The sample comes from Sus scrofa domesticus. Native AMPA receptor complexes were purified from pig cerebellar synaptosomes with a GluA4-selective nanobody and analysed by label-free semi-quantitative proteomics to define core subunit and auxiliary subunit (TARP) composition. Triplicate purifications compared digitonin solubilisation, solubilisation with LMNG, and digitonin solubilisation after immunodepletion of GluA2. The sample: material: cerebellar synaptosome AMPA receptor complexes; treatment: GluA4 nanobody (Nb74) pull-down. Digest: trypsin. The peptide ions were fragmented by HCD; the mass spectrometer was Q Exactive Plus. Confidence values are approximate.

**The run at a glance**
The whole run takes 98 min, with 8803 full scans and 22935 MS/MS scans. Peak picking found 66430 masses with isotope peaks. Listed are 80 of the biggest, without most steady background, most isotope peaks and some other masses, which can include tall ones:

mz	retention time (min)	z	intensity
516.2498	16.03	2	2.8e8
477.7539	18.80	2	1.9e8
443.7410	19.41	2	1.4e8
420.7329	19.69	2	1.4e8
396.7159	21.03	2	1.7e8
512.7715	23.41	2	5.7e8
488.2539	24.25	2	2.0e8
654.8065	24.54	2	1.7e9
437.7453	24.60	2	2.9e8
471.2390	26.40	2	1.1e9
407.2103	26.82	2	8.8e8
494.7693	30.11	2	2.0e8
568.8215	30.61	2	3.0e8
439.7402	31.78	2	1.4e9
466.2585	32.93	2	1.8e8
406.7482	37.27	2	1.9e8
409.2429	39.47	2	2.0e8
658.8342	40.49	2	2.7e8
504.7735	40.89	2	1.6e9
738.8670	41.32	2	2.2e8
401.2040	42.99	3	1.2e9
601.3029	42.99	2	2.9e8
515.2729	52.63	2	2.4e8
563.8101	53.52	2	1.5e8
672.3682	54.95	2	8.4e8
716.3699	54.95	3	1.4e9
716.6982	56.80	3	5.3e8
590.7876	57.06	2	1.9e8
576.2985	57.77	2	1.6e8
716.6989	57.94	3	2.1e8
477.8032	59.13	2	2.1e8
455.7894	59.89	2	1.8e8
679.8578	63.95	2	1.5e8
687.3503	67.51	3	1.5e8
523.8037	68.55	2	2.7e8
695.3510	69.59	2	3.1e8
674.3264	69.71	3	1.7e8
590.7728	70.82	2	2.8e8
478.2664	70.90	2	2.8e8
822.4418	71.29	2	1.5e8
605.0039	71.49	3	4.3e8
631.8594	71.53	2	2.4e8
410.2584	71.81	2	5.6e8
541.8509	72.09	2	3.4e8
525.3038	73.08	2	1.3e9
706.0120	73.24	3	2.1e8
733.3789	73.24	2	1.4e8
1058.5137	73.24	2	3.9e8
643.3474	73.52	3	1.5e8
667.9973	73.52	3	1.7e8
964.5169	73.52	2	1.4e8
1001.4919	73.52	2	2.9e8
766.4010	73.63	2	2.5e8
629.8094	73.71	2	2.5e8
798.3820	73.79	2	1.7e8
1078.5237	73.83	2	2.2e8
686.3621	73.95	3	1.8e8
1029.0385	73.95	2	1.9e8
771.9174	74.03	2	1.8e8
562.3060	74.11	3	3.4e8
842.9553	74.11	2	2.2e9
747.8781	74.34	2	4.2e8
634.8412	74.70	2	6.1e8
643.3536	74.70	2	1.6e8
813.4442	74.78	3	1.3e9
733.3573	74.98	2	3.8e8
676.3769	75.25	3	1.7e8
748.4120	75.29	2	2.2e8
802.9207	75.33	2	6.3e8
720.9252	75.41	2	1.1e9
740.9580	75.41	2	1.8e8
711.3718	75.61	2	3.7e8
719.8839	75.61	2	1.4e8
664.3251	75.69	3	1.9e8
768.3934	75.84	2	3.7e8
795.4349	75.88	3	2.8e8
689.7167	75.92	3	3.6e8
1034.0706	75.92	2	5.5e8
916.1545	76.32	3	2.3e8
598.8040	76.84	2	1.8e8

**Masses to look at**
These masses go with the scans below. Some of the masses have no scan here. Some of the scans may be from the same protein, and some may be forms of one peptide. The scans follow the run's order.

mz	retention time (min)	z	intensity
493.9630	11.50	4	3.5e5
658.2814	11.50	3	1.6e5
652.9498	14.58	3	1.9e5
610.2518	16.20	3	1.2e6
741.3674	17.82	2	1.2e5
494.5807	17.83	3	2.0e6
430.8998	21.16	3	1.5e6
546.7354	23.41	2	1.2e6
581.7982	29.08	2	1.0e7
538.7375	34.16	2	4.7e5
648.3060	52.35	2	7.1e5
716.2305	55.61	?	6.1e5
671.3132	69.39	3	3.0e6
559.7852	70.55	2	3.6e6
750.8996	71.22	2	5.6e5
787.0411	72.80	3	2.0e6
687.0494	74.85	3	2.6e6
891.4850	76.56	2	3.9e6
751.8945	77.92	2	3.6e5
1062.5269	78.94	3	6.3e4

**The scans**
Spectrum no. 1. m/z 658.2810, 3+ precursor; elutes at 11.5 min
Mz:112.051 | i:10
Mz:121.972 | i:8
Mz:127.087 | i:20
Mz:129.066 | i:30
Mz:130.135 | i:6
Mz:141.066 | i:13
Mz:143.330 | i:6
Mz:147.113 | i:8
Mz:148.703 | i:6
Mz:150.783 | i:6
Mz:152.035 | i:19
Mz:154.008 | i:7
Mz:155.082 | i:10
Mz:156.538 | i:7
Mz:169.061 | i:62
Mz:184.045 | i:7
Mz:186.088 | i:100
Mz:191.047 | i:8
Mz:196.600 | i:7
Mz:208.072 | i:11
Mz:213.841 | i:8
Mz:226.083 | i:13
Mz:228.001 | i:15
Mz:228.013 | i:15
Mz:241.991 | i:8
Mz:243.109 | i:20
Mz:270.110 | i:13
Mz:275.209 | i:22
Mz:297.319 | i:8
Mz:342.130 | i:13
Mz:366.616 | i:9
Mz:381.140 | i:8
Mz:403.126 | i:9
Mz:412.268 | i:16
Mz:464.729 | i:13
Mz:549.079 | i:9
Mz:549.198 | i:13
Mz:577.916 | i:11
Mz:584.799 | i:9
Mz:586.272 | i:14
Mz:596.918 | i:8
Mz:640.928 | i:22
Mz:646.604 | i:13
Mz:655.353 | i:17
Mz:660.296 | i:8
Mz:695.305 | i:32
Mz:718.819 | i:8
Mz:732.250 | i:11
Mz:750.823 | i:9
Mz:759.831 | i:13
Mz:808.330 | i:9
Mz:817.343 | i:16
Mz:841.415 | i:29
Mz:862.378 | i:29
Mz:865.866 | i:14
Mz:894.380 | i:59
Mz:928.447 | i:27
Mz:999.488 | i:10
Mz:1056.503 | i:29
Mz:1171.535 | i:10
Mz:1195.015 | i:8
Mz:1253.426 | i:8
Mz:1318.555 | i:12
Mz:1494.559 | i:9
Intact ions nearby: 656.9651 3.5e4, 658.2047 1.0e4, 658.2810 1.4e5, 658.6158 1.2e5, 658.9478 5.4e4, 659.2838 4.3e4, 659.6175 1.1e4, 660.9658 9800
Labelled peaks:
mz,ion
147.113,y1
275.209,y2
412.268,y3
655.353,y5
841.415,y7
928.447,y8
464.729,y8^2
999.488,y9
1056.503,y10
1171.535,y11
586.272,y11^2
695.305,y13^2
759.831,y14^2
817.343,y15^2
865.866,y16^2
894.380,y17^2
186.088,b2
243.109,b3
750.823,y14-18^2
808.330,y15-18^2
862.378,y17-64^2
169.061,b2-17
226.083,b3-17
127.087,internal GP-28
129.066,internal GA
155.082,internal GP
270.110,internal GPD
342.130,internal PDE
Proposed sequence: GQGPDEAM[Oxidation]DGASGENEHKK [0.99]
From: Inositol 1,4,5-trisphosphate receptor (ITPR1, A0A8D0Q4R5)

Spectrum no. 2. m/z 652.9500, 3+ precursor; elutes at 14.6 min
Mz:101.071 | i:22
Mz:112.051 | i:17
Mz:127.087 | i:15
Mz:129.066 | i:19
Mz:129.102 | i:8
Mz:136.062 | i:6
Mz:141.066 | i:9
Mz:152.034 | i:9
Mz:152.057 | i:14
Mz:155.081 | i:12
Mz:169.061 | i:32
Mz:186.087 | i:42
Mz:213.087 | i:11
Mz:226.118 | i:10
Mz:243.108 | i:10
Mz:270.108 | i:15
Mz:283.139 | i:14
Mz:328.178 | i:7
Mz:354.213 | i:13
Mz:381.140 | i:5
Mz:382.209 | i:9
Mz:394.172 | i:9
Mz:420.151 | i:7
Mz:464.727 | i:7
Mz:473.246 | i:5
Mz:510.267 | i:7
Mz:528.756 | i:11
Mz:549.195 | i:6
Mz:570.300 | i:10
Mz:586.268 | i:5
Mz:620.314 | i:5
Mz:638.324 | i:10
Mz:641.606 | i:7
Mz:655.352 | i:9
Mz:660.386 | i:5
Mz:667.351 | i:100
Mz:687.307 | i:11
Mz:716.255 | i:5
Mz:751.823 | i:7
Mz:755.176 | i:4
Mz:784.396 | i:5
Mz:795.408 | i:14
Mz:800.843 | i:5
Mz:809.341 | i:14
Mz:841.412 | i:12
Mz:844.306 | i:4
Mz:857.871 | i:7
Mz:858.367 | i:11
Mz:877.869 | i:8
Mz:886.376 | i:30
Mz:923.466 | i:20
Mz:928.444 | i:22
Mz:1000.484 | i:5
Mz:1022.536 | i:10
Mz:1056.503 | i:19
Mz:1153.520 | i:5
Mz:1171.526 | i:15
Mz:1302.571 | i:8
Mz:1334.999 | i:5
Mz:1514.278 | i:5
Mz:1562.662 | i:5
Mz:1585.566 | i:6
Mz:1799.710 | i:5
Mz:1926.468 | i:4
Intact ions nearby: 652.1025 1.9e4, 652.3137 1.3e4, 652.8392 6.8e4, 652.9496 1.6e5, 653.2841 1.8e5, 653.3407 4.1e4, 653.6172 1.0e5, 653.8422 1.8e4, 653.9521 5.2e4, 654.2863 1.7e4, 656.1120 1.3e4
Compared with scan 1, this peptide measures about 15.99 Da lighter. Recurring here: scan 1's b3, y5, y7, y8, y8^2, y10, y11 and y11^2. Moved by the same mass, divided by the ion's charge: that scan's y13^2 to 687.307, y14^2 to 751.823, y15^2 to 809.341, y16^2 to 857.871, y17^2 to 886.376.
Labelled peaks:
mz,ion
655.352,y5
328.178,y5^2
784.396,y6
841.412,y7
928.444,y8
464.727,y8^2
1056.503,y10
528.756,y10^2
1171.526,y11
586.268,y11^2
1302.571,y12
687.307,y13^2
751.823,y14^2
809.341,y15^2
857.871,y16^2
886.376,y17^2
186.087,b2
243.108,b3
129.102,y1-18
638.324,y5-17
1153.520,y11-18
877.869,y17-17^2
169.061,b2-17
270.108,internal GPD
283.139,internal QGP
101.071,imm. Q
858.367,y16^2 M+1
Proposed sequence: GQGPDEAMDGASGENEHKK [0.99]
From: Inositol 1,4,5-trisphosphate receptor (ITPR1, A0A8D0Q4R5)

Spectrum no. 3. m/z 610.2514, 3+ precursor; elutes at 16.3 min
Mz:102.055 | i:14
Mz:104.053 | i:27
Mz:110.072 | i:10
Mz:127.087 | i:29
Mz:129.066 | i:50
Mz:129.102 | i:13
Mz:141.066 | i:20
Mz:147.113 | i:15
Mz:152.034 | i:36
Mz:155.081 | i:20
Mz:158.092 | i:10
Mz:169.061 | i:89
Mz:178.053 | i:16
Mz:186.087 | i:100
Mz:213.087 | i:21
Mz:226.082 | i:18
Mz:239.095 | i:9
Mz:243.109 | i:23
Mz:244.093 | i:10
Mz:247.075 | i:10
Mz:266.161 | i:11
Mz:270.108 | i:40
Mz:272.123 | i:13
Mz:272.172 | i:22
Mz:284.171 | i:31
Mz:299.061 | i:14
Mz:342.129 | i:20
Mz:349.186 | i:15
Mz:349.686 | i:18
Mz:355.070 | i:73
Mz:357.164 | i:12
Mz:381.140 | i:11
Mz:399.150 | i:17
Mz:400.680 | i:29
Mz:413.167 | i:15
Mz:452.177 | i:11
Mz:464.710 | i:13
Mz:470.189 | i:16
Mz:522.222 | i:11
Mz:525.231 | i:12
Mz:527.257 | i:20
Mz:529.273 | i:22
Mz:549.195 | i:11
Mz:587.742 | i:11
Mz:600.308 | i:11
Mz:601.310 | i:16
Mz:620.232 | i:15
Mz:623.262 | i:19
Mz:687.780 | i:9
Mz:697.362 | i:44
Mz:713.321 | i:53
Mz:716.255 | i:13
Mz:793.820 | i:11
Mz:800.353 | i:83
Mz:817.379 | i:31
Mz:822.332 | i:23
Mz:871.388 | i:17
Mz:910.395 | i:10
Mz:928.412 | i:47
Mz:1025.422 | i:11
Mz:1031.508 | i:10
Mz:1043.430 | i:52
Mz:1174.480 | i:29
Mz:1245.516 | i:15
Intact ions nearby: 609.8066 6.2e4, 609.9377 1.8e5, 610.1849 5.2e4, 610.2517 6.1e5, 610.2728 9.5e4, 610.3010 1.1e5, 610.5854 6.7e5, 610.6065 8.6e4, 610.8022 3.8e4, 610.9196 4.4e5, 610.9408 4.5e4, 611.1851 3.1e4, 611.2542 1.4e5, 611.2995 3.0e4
Relative to scan 2, this peptide measures about 128.10 Da lighter. Shared peaks include that scan's b2 and b3. Shifted by that mass, divided by the ion's charge: that scan's y5 to 527.257 (y4 here), y7 to 713.321 (y6 here), y8 to 800.353 (y7 here), y8^2 to 400.680 (y7^2 here), y10 to 928.412 (y9 here).
Labelled peaks:
mz,ion
147.113,y1
284.171,y2
527.257,y4
713.321,y6
357.164,y6^2
800.353,y7
400.680,y7^2
871.388,y8
928.412,y9
464.710,y9^2
1043.430,y10
522.222,y10^2
1174.480,y11
587.742,y11^2
1245.516,y12
623.262,y12^2
687.780,y13^2
793.820,y15^2
822.332,y16^2
186.087,b2
243.109,b3
129.102,y1-18
266.161,y2-18
910.395,y9-18
1025.422,y10-18
169.061,b2-17
226.082,b3-17
158.092,a2
127.087,internal GP-28
129.066,internal GA
155.081,internal GP
213.087,internal PD
244.093,internal EN
247.075,internal MD
270.108,internal GPD
342.129,internal PDE
399.150,internal GPDE
413.167,internal PDEA
102.055,imm. E
104.053,imm. M
110.072,imm. H
Proposed sequence: GQGPDEAMDGASGENEHK [0.99]
From: Inositol 1,4,5-trisphosphate receptor (ITPR1, A0A8D0Q4R5)

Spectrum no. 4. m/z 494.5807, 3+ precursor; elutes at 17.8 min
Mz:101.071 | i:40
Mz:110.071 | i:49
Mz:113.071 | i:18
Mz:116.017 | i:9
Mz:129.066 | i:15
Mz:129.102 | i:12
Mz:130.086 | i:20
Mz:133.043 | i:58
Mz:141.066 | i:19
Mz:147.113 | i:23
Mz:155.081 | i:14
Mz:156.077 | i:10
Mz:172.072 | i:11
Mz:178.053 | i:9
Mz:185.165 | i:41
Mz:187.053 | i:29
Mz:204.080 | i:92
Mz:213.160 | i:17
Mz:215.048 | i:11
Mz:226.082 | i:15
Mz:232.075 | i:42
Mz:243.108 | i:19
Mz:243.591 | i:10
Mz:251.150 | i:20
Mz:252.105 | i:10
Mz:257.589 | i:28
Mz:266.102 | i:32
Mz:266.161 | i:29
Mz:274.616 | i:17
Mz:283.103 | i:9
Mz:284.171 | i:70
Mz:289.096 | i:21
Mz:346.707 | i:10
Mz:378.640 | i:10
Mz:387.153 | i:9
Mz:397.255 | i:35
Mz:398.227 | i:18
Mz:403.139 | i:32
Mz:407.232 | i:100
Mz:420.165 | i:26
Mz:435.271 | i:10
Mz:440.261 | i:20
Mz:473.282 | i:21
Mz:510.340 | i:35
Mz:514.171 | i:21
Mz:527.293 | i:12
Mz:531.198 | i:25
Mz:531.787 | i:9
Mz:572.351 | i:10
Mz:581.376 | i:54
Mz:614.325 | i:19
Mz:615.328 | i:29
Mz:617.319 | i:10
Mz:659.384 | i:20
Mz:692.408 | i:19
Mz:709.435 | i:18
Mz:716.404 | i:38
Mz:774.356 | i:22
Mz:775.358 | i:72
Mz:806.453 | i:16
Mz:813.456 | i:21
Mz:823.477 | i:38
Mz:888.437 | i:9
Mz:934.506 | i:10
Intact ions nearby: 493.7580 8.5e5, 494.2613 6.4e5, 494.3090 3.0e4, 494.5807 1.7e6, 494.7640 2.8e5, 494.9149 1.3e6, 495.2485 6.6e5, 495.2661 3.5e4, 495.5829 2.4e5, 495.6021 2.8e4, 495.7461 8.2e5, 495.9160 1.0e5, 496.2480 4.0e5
Labelled peaks:
mz,ion
147.113,y1
284.171,y2
397.255,y3
510.340,y4
581.376,y5
709.435,y6
823.477,y7
232.075,b2
289.096,b3
403.139,b4
531.198,b5
129.102,y1-18
130.086,y1-17
266.161,y2-18
692.408,y6-17
346.707,y6-17^2
806.453,y7-17
934.506,y8-17
531.787,y9-17^2
617.319,y11-17^2
514.171,b5-17
133.043,a1
204.080,a2
129.066,internal AG
172.072,internal GN
243.108,internal NQ
251.150,internal LH
435.271,internal ALLH
101.071,imm. Q
110.071,imm. H
Proposed sequence: C[Carbamidomethyl]AGNQQNQALLHK [0.99]
From: Inositol 1,4,5-trisphosphate receptor (ITPR1, A0A8D0Q4R5)

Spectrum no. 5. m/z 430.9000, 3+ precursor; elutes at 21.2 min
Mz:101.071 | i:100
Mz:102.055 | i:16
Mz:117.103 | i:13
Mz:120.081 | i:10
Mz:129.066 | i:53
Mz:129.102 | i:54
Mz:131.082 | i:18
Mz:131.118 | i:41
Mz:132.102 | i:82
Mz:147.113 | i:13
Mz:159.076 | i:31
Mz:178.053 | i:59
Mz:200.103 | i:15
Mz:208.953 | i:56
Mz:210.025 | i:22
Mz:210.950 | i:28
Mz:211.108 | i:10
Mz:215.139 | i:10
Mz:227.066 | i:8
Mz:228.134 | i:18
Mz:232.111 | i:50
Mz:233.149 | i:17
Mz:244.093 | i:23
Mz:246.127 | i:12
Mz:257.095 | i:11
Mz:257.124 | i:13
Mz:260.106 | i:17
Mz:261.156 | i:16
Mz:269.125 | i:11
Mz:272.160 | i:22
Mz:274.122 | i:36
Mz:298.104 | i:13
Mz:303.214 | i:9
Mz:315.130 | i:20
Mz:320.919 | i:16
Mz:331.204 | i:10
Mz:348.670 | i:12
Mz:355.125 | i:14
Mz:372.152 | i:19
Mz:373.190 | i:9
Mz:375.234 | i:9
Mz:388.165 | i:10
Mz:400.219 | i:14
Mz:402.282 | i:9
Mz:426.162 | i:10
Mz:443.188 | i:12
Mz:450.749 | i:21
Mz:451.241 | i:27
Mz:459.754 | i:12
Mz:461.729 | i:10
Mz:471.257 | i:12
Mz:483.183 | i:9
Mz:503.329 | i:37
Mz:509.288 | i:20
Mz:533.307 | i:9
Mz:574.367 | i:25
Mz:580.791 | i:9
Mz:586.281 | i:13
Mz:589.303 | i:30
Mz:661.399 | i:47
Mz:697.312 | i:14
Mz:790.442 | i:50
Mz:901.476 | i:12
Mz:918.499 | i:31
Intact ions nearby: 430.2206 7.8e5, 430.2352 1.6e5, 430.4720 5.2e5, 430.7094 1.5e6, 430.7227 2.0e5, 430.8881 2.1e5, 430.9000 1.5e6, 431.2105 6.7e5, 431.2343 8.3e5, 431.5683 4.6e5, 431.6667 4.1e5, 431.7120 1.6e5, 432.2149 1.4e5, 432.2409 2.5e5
Labelled peaks:
mz,ion
147.113,y1
303.214,y2
402.282,y3
503.329,y4
574.367,y5
661.399,y6
331.204,y6^2
790.442,y7
918.499,y8
459.754,y8^2
509.288,y9^2
589.303,y10^2
274.122,b2
373.190,b3
129.102,y1-18
901.476,y8-17
450.749,y8-18^2
451.241,y8-17^2
580.791,y10-17^2
246.127,a2
272.160,internal ATV
388.165,internal C[Carbamidomethyl]VQ
101.071,imm. Q
102.055,imm. E
Proposed sequence: LC[Carbamidomethyl]VQESATVRK [0.99]
From: Inositol 1,4,5-trisphosphate receptor (ITPR1, A0A8D0Q4R5)

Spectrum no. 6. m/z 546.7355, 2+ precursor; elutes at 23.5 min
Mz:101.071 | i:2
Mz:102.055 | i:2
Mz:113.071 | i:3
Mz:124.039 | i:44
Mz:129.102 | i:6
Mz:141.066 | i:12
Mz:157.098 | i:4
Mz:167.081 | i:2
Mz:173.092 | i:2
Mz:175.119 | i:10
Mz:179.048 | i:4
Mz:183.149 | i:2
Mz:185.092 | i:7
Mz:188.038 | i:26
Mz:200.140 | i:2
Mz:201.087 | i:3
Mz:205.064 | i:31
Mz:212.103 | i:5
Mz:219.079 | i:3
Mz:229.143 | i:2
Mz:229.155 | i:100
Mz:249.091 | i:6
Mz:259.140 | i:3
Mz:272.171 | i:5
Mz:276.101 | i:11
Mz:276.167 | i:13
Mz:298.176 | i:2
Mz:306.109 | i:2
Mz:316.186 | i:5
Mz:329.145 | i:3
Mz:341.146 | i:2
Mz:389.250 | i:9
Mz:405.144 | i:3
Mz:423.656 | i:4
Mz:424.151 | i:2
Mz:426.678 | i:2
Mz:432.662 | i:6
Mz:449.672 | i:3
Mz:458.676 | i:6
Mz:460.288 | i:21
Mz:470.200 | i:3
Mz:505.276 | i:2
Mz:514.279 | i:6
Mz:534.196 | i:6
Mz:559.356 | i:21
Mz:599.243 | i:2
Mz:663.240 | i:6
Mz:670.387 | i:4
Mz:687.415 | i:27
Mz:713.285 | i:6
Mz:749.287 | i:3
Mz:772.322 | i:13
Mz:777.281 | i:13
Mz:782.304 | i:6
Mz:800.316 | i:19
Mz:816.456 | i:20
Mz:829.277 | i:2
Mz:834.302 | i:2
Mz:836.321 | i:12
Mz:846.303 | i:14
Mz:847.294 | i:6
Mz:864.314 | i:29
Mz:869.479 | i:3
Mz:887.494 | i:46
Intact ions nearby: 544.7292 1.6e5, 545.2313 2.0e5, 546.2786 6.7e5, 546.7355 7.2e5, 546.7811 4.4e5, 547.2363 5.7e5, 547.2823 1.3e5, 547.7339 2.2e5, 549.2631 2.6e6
Labelled peaks:
mz,ion
229.155,y2
316.186,y3
534.196,b4
663.240,b5
777.281,b6
864.314,b7
432.662,b7^2
298.176,y3-18
470.200,b4-64
599.243,b5-64
713.285,b6-64
800.316,b7-64
846.303,b7-18
847.294,b7-17
423.656,b7-18^2
424.151,b7-17^2
749.287,a6
836.321,a7
102.055,imm. E
Proposed sequence: DRM[Oxidation]DENSPL [0.98]
From: Inositol 1,4,5-trisphosphate receptor (ITPR1, A0A8D0Q4R5)

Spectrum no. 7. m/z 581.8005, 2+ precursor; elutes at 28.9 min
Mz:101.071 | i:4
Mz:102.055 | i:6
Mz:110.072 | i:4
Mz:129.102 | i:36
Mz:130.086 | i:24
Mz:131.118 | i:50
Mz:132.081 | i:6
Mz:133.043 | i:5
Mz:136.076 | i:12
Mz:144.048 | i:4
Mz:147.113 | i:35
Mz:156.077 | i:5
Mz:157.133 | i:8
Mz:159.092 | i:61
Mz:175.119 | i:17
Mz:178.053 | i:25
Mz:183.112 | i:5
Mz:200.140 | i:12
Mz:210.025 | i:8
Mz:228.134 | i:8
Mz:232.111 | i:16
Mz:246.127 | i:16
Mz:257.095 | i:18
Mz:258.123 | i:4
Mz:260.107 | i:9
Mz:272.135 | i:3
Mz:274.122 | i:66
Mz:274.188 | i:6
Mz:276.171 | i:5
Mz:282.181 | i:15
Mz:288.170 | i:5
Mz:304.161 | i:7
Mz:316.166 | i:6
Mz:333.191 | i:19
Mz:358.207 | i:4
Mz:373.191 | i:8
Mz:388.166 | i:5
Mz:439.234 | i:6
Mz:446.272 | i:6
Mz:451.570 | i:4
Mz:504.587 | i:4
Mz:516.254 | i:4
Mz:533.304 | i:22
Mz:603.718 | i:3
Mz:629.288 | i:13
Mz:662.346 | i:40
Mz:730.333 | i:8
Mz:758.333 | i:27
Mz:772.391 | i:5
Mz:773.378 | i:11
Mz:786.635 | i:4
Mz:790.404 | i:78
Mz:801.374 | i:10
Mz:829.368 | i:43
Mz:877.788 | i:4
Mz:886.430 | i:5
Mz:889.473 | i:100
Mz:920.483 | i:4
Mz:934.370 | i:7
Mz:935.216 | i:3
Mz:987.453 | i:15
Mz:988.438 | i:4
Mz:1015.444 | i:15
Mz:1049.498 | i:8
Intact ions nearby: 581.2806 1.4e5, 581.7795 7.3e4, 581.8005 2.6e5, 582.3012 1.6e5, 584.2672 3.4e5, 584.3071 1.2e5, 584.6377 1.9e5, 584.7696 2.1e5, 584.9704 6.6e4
Compared with scan 5, the neutral mass is about 128.09 Da lighter. Recurring here: scan 5's b2 and b3. Moved by the same mass: scan 5's y2 to 175.119 (y1 here), y3 to 274.188 (y2 here), y5 to 446.272 (y4 here), y6 to 533.304 (y5 here), y7 to 662.346 (y6 here).
Labelled peaks:
mz,ion
175.119,y1
274.188,y2
446.272,y4
533.304,y5
662.346,y6
790.404,y7
889.473,y8
1049.498,y9
274.122,b2
373.191,b3
358.207,y3-17
772.391,y7-18
773.378,y7-17
516.254,y9-18^2
246.127,a2
388.166,internal C[Carbamidomethyl]VQ
101.071,imm. Q
102.055,imm. E
133.043,imm. C(cam)
Proposed sequence: LC[Carbamidomethyl]VQESATVR [0.99]
From: Inositol 1,4,5-trisphosphate receptor (ITPR1, A0A8D0Q4R5)

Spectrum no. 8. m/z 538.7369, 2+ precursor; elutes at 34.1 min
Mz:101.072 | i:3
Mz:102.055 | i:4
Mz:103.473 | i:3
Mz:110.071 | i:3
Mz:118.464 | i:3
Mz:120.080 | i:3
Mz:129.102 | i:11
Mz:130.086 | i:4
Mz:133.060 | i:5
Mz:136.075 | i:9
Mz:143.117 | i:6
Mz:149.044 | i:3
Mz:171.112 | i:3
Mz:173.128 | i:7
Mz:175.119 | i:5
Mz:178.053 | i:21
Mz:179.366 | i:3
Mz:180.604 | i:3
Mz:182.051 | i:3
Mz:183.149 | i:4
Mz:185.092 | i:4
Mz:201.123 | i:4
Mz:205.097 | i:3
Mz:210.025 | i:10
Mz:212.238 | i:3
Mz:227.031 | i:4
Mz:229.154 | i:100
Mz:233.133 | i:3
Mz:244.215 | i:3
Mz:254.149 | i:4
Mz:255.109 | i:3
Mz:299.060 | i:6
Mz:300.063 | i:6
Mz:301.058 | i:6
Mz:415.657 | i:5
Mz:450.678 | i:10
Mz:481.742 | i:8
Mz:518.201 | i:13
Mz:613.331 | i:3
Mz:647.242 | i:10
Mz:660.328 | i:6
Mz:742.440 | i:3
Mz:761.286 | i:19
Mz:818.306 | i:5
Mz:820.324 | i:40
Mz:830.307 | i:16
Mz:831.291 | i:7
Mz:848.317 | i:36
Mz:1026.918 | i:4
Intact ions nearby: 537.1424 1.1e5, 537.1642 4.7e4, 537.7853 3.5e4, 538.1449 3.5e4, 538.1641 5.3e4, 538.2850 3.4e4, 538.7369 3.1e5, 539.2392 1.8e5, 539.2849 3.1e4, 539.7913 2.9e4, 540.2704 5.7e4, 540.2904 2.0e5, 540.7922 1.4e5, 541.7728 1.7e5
Relative to scan 6, this peptide measures about 16.00 Da lighter. Shared peaks include scan 6's y2. Moved by the same mass: scan 6's b4 to 518.201, b5 to 647.242, b6 to 761.286, b7 to 848.317.
Labelled peaks:
mz,ion
229.154,y2
518.201,b4
647.242,b5
761.286,b6
848.317,b7
255.109,b2-17
830.307,b7-18
831.291,b7-17
415.657,b7-18^2
820.324,a7
185.092,internal SP
102.055,imm. E
Proposed sequence: DRMDENSPL [0.98]
From: Inositol 1,4,5-trisphosphate receptor (ITPR1, A0A8D0Q4R5)

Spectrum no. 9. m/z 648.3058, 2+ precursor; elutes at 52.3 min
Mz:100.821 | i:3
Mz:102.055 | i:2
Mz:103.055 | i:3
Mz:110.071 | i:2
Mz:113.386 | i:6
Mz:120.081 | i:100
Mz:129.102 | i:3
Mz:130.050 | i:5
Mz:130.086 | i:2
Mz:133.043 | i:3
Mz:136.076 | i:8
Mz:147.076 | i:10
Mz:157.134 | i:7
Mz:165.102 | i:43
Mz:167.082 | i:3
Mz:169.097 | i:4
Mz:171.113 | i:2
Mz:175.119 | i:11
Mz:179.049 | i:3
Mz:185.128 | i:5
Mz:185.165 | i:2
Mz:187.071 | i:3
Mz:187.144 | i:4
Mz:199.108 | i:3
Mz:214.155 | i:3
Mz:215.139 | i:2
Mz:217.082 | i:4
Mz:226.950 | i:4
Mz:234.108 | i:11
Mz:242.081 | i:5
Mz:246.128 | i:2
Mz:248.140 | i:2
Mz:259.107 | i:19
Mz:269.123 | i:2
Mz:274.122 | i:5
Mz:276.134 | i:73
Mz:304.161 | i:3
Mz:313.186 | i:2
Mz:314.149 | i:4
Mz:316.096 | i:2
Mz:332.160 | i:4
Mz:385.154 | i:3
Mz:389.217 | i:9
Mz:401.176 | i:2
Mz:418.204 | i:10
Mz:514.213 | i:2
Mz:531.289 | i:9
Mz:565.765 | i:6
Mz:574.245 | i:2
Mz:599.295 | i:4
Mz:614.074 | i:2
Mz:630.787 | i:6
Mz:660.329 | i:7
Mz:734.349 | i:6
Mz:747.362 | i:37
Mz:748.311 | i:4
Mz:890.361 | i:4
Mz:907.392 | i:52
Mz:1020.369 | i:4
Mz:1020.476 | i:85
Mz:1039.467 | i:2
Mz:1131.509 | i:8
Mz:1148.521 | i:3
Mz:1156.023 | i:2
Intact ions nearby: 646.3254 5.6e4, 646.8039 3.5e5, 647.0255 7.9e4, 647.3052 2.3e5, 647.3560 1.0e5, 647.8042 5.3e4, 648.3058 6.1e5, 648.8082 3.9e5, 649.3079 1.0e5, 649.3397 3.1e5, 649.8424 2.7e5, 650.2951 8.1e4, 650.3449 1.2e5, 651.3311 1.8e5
Labelled peaks:
mz,ion
175.119,y1
304.161,y2
418.204,y3
531.289,y4
660.329,y5
747.362,y6
907.392,y7
1020.476,y8
276.134,b2
389.217,b3
401.176,y3-17
890.361,y7-17
1131.509,y9-17
565.765,y9-18^2
259.107,b2-17
248.140,a2
217.082,internal SE
246.128,internal LC[Carbamidomethyl]-28
274.122,internal LC[Carbamidomethyl]
102.055,imm. E
120.081,imm. F
133.043,imm. C(cam)
Proposed sequence: FQLC[Carbamidomethyl]SEINER [0.99]
From: Inositol 1,4,5-trisphosphate receptor (ITPR1, A0A8D0Q4R5)

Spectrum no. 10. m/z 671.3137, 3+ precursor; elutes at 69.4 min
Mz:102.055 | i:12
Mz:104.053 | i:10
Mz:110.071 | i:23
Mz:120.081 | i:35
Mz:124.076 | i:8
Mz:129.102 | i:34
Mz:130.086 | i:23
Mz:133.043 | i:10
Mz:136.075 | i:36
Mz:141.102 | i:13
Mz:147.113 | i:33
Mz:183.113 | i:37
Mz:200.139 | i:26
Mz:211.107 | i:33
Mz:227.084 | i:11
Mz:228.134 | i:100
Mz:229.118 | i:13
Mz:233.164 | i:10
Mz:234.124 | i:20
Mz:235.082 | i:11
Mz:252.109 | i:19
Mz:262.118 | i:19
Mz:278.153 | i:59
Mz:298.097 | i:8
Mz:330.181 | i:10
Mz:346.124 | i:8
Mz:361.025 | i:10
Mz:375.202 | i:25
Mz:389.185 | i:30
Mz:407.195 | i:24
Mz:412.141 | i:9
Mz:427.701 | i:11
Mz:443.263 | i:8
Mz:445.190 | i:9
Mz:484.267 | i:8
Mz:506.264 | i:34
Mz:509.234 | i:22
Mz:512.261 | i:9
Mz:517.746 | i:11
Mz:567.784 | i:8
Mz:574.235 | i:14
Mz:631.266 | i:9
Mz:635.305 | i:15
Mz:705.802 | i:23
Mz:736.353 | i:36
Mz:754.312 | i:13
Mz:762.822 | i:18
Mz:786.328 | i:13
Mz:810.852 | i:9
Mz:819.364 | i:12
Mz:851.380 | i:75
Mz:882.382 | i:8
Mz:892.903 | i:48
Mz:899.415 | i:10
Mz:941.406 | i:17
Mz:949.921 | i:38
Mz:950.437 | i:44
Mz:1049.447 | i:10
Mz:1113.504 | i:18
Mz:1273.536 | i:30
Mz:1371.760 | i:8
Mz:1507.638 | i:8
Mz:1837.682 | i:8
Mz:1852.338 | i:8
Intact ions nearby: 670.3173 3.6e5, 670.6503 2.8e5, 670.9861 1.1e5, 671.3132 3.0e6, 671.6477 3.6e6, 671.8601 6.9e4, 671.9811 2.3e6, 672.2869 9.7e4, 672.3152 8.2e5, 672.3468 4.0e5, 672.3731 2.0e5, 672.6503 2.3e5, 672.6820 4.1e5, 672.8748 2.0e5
Labelled peaks:
mz,ion
147.113,y1
278.153,y2
407.195,y3
506.264,y4
635.305,y5
736.353,y6
851.380,y7
950.437,y8
1113.504,y9
1273.536,y10
705.802,y11^2
762.822,y12^2
819.364,y13^2
892.903,y14^2
949.921,y15^2
228.134,b2
375.202,b3
899.415,b7
129.102,y1-18
130.086,y1-17
389.185,y3-18
754.312,y12-17^2
810.852,y13-17^2
941.406,y15-17^2
211.107,b2-17
882.382,b7-17
200.139,a2
229.118,internal EV
234.124,internal NF-28
252.109,internal NH
262.118,internal NF
298.097,internal HC[Carbamidomethyl]
346.124,internal DTE
412.141,internal NHC[Carbamidomethyl]
445.190,internal VDTE
512.261,internal FLNH
102.055,imm. E
104.053,imm. M
110.071,imm. H
120.081,imm. F
133.043,imm. C(cam)
136.075,imm. Y
Proposed sequence: INFLNHC[Carbamidomethyl]YVDTEVEMK [0.99]
From: Inositol 1,4,5-trisphosphate receptor (ITPR1, A0A8D0Q4R5)

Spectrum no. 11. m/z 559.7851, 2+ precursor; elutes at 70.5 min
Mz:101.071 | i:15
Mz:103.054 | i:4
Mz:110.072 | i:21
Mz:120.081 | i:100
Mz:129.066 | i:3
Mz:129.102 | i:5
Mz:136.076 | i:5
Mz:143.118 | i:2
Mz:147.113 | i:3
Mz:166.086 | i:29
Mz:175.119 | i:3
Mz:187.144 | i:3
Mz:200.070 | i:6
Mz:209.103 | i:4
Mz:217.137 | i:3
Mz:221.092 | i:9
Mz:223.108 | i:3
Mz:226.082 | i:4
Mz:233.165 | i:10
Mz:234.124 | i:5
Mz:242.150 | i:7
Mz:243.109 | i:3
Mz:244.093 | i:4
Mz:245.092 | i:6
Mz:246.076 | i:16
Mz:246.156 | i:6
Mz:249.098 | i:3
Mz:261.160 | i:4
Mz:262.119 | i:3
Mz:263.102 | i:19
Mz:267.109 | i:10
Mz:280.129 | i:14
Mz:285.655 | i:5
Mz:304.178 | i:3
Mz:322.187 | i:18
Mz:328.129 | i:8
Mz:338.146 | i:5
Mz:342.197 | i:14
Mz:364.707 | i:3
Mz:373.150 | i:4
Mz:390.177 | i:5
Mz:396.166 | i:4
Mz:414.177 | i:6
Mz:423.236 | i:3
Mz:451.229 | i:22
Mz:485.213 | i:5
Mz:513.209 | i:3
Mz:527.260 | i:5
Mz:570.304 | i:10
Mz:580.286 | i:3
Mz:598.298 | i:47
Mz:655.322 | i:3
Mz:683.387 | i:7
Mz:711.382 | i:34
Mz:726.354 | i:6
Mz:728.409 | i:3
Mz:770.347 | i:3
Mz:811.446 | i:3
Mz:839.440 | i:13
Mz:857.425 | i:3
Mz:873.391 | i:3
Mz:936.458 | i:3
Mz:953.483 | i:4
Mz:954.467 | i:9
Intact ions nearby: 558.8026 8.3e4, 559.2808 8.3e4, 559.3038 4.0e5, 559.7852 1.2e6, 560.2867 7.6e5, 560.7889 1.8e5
Labelled peaks:
mz,ion
166.086,y1
280.129,y2
322.187,b3
451.229,b4
598.298,b5
711.382,b6
839.440,b7
953.483,b8
262.119,y2-18
263.102,y2-17
390.177,y3-18
304.178,b3-18
580.286,b5-18
936.458,b8-17
423.236,a4
570.304,a5
683.387,a6
811.446,a7
209.103,internal AH
233.165,internal FL-28
242.150,internal LQ
243.109,internal QN
249.098,internal HE-18
261.160,internal FL
267.109,internal HE
338.146,internal AHE
396.166,internal HEF-18
414.177,internal HEF
485.213,internal AHEF
527.260,internal HEFL
101.071,imm. Q
110.072,imm. H
120.081,imm. F
Proposed sequence: LAHEFLQNF [0.99]
From: Inositol 1,4,5-trisphosphate receptor (ITPR1, A0A8D0Q4R5)

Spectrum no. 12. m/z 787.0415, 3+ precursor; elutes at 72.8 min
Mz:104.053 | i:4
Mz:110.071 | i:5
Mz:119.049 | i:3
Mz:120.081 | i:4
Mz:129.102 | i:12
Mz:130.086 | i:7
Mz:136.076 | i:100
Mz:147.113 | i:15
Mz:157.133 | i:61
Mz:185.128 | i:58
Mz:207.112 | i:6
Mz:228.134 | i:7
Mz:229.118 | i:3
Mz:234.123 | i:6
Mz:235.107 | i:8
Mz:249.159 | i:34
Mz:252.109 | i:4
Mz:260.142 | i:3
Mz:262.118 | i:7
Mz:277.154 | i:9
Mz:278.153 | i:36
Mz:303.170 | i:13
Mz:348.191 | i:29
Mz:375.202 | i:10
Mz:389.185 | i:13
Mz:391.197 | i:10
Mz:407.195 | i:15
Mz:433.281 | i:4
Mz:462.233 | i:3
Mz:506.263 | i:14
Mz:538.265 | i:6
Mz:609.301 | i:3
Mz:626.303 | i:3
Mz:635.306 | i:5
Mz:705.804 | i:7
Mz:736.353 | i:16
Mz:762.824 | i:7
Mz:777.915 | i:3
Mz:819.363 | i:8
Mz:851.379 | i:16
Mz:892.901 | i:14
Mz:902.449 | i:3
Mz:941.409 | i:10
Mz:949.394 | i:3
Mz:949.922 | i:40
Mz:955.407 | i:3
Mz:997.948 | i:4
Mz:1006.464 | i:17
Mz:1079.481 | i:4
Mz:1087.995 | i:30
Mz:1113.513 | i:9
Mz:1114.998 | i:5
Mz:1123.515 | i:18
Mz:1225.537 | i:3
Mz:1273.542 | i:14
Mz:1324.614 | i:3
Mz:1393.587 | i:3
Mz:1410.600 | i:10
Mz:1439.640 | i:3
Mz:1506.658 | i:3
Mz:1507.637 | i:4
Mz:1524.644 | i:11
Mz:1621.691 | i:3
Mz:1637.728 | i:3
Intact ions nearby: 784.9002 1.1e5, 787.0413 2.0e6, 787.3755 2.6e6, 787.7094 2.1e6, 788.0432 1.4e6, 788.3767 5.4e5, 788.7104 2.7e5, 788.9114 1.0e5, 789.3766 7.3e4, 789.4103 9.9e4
Against scan 10, this peptide measures about 347.18 Da heavier. The peaks in common include that scan's y7, y9, y10, y11^2, y12^2, y13^2, y14^2 and y15^2.
Labelled peaks:
mz,ion
147.113,y1
278.153,y2
407.195,y3
506.263,y4
635.306,y5
736.353,y6
851.379,y7
1113.513,y9
1273.542,y10
1410.600,y11
705.804,y11^2
1524.644,y12
762.824,y12^2
1637.728,y13
819.363,y13^2
892.901,y14^2
949.922,y15^2
1006.464,y16^2
1087.995,y17^2
1123.515,y18^2
185.128,b2
348.191,b3
129.102,y1-18
130.086,y1-17
260.142,y2-18
389.185,y3-18
941.409,y15-17^2
997.948,y16-17^2
1079.481,y17-17^2
1114.998,y18-17^2
157.133,a2
207.112,internal AY-28
228.134,internal IN
229.118,internal EV
234.123,internal NF-28
235.107,internal AY
249.159,internal YI-28
252.109,internal NH
262.118,internal NF
277.154,internal YI
375.202,internal INF
391.197,internal YIN
462.233,internal AYIN
538.265,internal YINF
104.053,imm. M
110.071,imm. H
120.081,imm. F
136.076,imm. Y
Proposed sequence: IAYINFLNHC[Carbamidomethyl]YVDTEVEMK [0.99]
From: Inositol 1,4,5-trisphosphate receptor (ITPR1, A0A8D0Q4R5)

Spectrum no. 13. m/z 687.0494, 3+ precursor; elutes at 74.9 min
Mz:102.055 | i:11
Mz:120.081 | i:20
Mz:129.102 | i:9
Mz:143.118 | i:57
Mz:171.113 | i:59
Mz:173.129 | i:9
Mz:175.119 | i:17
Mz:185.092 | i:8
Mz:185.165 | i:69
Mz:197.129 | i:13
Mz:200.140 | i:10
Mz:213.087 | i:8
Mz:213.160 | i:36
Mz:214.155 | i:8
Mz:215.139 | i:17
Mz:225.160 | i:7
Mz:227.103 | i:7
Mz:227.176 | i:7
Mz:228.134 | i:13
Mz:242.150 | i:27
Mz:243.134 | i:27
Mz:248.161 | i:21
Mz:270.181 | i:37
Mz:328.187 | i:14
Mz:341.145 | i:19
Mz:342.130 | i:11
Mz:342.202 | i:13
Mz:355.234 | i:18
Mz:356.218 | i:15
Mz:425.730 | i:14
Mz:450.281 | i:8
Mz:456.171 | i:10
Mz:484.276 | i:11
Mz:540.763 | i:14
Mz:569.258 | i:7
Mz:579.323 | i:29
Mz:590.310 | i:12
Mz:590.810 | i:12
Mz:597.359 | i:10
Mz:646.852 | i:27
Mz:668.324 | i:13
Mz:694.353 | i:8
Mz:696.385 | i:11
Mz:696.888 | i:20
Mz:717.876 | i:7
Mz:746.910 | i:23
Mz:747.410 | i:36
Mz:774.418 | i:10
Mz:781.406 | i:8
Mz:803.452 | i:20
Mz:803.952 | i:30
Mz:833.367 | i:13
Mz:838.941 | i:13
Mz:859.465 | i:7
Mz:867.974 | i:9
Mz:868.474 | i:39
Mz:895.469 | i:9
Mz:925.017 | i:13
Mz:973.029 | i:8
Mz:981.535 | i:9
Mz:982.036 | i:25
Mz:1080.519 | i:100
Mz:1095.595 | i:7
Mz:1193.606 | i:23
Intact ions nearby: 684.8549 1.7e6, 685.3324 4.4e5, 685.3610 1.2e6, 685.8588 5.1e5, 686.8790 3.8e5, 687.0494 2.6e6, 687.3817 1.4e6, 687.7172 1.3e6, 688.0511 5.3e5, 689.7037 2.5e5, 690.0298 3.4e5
Labelled peaks:
mz,ion
248.161,y2
1080.519,y9
540.763,y9^2
1193.606,y10
717.876,y12^2
774.418,y13^2
838.941,y14^2
171.113,b2
270.181,b3
129.102,y1-18
143.118,a2
342.202,internal VLE
355.234,internal LLQ
356.218,internal LEL
484.276,internal ELLQ
102.055,imm. E
Proposed sequence: AVVLELLQIPYEKAEDTK [0.90]
From: Inositol 1,4,5-trisphosphate receptor (ITPR1, A0A8D0Q4R5)

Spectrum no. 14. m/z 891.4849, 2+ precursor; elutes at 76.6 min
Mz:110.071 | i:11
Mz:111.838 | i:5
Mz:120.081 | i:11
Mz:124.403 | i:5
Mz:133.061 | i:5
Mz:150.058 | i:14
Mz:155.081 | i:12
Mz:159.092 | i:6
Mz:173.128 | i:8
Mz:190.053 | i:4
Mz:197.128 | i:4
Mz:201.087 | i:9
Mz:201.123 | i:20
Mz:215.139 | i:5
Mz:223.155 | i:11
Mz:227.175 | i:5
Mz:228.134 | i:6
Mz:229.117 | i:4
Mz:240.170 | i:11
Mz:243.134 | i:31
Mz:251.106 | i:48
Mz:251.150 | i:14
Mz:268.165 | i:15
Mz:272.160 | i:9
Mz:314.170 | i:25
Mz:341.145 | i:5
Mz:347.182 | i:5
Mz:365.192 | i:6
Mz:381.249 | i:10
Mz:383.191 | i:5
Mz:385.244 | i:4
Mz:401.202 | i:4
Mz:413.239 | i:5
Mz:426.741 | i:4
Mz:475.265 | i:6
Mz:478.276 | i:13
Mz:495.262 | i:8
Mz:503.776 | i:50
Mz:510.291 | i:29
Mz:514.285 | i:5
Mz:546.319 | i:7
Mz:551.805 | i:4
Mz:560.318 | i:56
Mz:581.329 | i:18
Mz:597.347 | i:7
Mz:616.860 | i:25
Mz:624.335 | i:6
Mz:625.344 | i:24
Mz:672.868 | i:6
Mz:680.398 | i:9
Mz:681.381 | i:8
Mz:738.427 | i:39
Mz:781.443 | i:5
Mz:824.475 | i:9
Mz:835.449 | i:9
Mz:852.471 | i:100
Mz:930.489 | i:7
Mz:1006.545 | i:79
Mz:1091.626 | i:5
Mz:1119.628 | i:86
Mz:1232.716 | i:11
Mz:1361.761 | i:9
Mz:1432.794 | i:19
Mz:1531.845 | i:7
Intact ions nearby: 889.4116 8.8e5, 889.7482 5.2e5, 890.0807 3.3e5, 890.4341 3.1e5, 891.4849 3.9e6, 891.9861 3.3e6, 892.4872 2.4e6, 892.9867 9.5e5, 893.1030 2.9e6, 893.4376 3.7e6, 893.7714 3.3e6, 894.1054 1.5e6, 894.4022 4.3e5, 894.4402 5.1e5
Labelled peaks:
mz,ion
150.058,y1
251.106,y2
930.489,y9
251.150,b2
365.192,b3
478.276,b4
625.344,b5
738.427,b6
852.471,b7
475.265,b8^2
1006.545,b9
503.776,b9^2
1119.628,b10
560.318,b10^2
1232.716,b11
616.860,b11^2
1361.761,b12
681.381,b12^2
1432.794,b13
347.182,b3-18
835.449,b7-17
495.262,b9-17^2
551.805,b10-17^2
672.868,b12-17^2
223.155,a2
597.347,a5
824.475,a7
155.081,internal PG
173.128,internal VT-28
201.087,internal EA
201.123,internal VT
215.139,internal LE-28
227.175,internal IL
228.134,internal IN
243.134,internal LE
268.165,internal PGI
272.160,internal AVT
314.170,internal LEA
381.249,internal PGIL
401.202,internal EAVT
413.239,internal GILE
510.291,internal PGILE
581.329,internal PGILEA
110.071,imm. H
120.081,imm. F
Proposed sequence: HINLFLNPGILEAVTM [0.99]
From: Inositol 1,4,5-trisphosphate receptor (ITPR1, A0A8D0Q4R5)

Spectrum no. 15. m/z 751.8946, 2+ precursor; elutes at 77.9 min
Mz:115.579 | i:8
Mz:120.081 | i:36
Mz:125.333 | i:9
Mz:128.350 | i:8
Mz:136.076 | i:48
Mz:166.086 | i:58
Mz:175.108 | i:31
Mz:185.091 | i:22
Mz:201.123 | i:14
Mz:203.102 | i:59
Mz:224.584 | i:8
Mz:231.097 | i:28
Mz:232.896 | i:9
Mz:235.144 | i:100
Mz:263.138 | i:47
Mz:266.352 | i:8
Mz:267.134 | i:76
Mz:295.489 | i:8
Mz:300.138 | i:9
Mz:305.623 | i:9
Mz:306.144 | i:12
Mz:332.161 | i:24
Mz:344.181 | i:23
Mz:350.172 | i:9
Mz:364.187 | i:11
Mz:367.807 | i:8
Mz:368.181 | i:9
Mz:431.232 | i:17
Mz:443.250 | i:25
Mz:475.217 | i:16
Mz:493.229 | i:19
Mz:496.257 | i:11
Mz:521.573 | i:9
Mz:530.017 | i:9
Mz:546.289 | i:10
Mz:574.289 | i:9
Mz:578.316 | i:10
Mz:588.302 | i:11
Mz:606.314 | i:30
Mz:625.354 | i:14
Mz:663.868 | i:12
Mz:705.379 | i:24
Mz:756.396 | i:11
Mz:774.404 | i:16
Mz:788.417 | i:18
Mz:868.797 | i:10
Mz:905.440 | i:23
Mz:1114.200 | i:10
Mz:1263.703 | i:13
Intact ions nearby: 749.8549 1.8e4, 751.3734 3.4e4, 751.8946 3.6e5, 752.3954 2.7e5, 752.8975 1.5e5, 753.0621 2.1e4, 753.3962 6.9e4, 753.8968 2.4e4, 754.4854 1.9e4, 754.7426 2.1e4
Labelled peaks:
mz,ion
166.086,y1
267.134,y2
368.181,y3
263.138,b2
364.187,b3
493.229,b4
606.314,b5
705.379,b6
350.172,y3-18
475.217,b4-18
588.302,b5-18
905.440,b8-18
235.144,a2
578.316,a5
175.108,internal TT-28
185.091,internal TT-18
201.123,internal VT
203.102,internal TT
231.097,internal TE
332.161,internal MSI
344.181,internal TEI
431.232,internal IVMS
443.250,internal VTEI
120.081,imm. F
136.076,imm. Y
Proposed sequence: YVTEIVMSIVTTF [0.99]
From: Inositol 1,4,5-trisphosphate receptor (ITPR1, A0A8D0Q4R5)

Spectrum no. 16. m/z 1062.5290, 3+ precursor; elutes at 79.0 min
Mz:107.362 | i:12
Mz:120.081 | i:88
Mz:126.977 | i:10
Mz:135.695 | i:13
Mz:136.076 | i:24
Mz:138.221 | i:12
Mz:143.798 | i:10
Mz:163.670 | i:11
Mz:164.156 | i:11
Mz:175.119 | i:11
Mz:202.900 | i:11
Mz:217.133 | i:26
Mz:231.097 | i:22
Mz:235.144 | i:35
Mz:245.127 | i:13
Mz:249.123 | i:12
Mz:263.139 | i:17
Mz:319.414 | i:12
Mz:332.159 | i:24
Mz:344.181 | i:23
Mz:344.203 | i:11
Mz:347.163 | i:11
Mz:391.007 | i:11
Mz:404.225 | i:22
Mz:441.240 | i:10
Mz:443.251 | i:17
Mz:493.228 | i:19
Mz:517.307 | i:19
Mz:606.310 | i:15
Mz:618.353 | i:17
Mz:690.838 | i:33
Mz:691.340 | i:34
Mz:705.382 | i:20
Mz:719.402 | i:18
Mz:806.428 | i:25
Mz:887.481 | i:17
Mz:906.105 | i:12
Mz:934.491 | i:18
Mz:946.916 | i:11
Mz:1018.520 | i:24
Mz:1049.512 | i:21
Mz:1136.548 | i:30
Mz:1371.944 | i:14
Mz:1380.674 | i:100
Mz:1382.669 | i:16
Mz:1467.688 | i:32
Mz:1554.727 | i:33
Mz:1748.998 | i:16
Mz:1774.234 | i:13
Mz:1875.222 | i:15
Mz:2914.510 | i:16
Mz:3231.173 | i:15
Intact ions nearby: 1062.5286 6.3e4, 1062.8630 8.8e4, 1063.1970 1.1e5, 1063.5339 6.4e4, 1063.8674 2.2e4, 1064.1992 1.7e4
Compared with scan 15, this peptide measures about 1682.79 Da heavier. The peaks in common include scan 15's b2, b4, b5 and b6.
Labelled peaks:
mz,ion
175.119,y1
404.225,y3
517.307,y4
618.353,y5
719.402,y6
806.428,y7
934.491,y8
1049.512,y9
1136.548,y10
1380.674,y12
690.838,y12^2
1467.688,y13
1554.727,y14
263.139,b2
493.228,b4
606.310,b5
705.382,b6
245.127,b2-18
1018.520,b9-18
235.144,a2
231.097,internal TE
249.123,internal TF
332.159,internal MSI
344.181,internal TEI
443.251,internal VTEI
120.081,imm. F
136.076,imm. Y
691.340,y12^2 M+1
Proposed sequence: YVTEIVMSIVTTFFSSPFSDQSTTLQTR [0.99]
From: Inositol 1,4,5-trisphosphate receptor (ITPR1, A0A8D0Q4R5)

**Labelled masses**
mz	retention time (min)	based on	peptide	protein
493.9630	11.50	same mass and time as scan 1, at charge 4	GQGPDEAM[Oxidation]DGASGENEHKK	ITPR1
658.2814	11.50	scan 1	GQGPDEAM[Oxidation]DGASGENEHKK	ITPR1
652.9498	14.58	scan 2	GQGPDEAMDGASGENEHKK	ITPR1
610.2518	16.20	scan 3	GQGPDEAMDGASGENEHK	ITPR1
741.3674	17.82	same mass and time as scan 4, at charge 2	C[Carbamidomethyl]AGNQQNQALLHK	ITPR1
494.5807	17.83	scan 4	C[Carbamidomethyl]AGNQQNQALLHK	ITPR1
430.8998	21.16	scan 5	LC[Carbamidomethyl]VQESATVRK	ITPR1
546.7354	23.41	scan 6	DRM[Oxidation]DENSPL	ITPR1
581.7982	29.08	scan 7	LC[Carbamidomethyl]VQESATVR	ITPR1
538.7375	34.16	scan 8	DRMDENSPL	ITPR1
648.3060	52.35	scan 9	FQLC[Carbamidomethyl]SEINER	ITPR1
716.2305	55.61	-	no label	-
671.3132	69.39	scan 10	INFLNHC[Carbamidomethyl]YVDTEVEMK	ITPR1
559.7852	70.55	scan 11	LAHEFLQNF	ITPR1
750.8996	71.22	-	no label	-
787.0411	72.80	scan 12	IAYINFLNHC[Carbamidomethyl]YVDTEVEMK	ITPR1
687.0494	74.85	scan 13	AVVLELLQIPYEKAEDTK	ITPR1
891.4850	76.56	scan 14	HINLFLNPGILEAVTM	ITPR1
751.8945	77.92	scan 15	YVTEIVMSIVTTF	ITPR1
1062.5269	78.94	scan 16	YVTEIVMSIVTTFFSSPFSDQSTTLQTR	ITPR1

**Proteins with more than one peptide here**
- Scans 1, 2, 3, 4, 5, 6, 7, 8, 9, 10, 11, 12, 13, 14, 15 and 16: 14 peptides of Inositol 1,4,5-trisphosphate receptor (ITPR1, A0A8D0Q4R5). These scans cover residues 1143-1161, 1193-1203, 1219-1236, 1243-1280, 1288-1297, 1370-1378, 1427-1445 and 1484-1511 of its 2755 residues.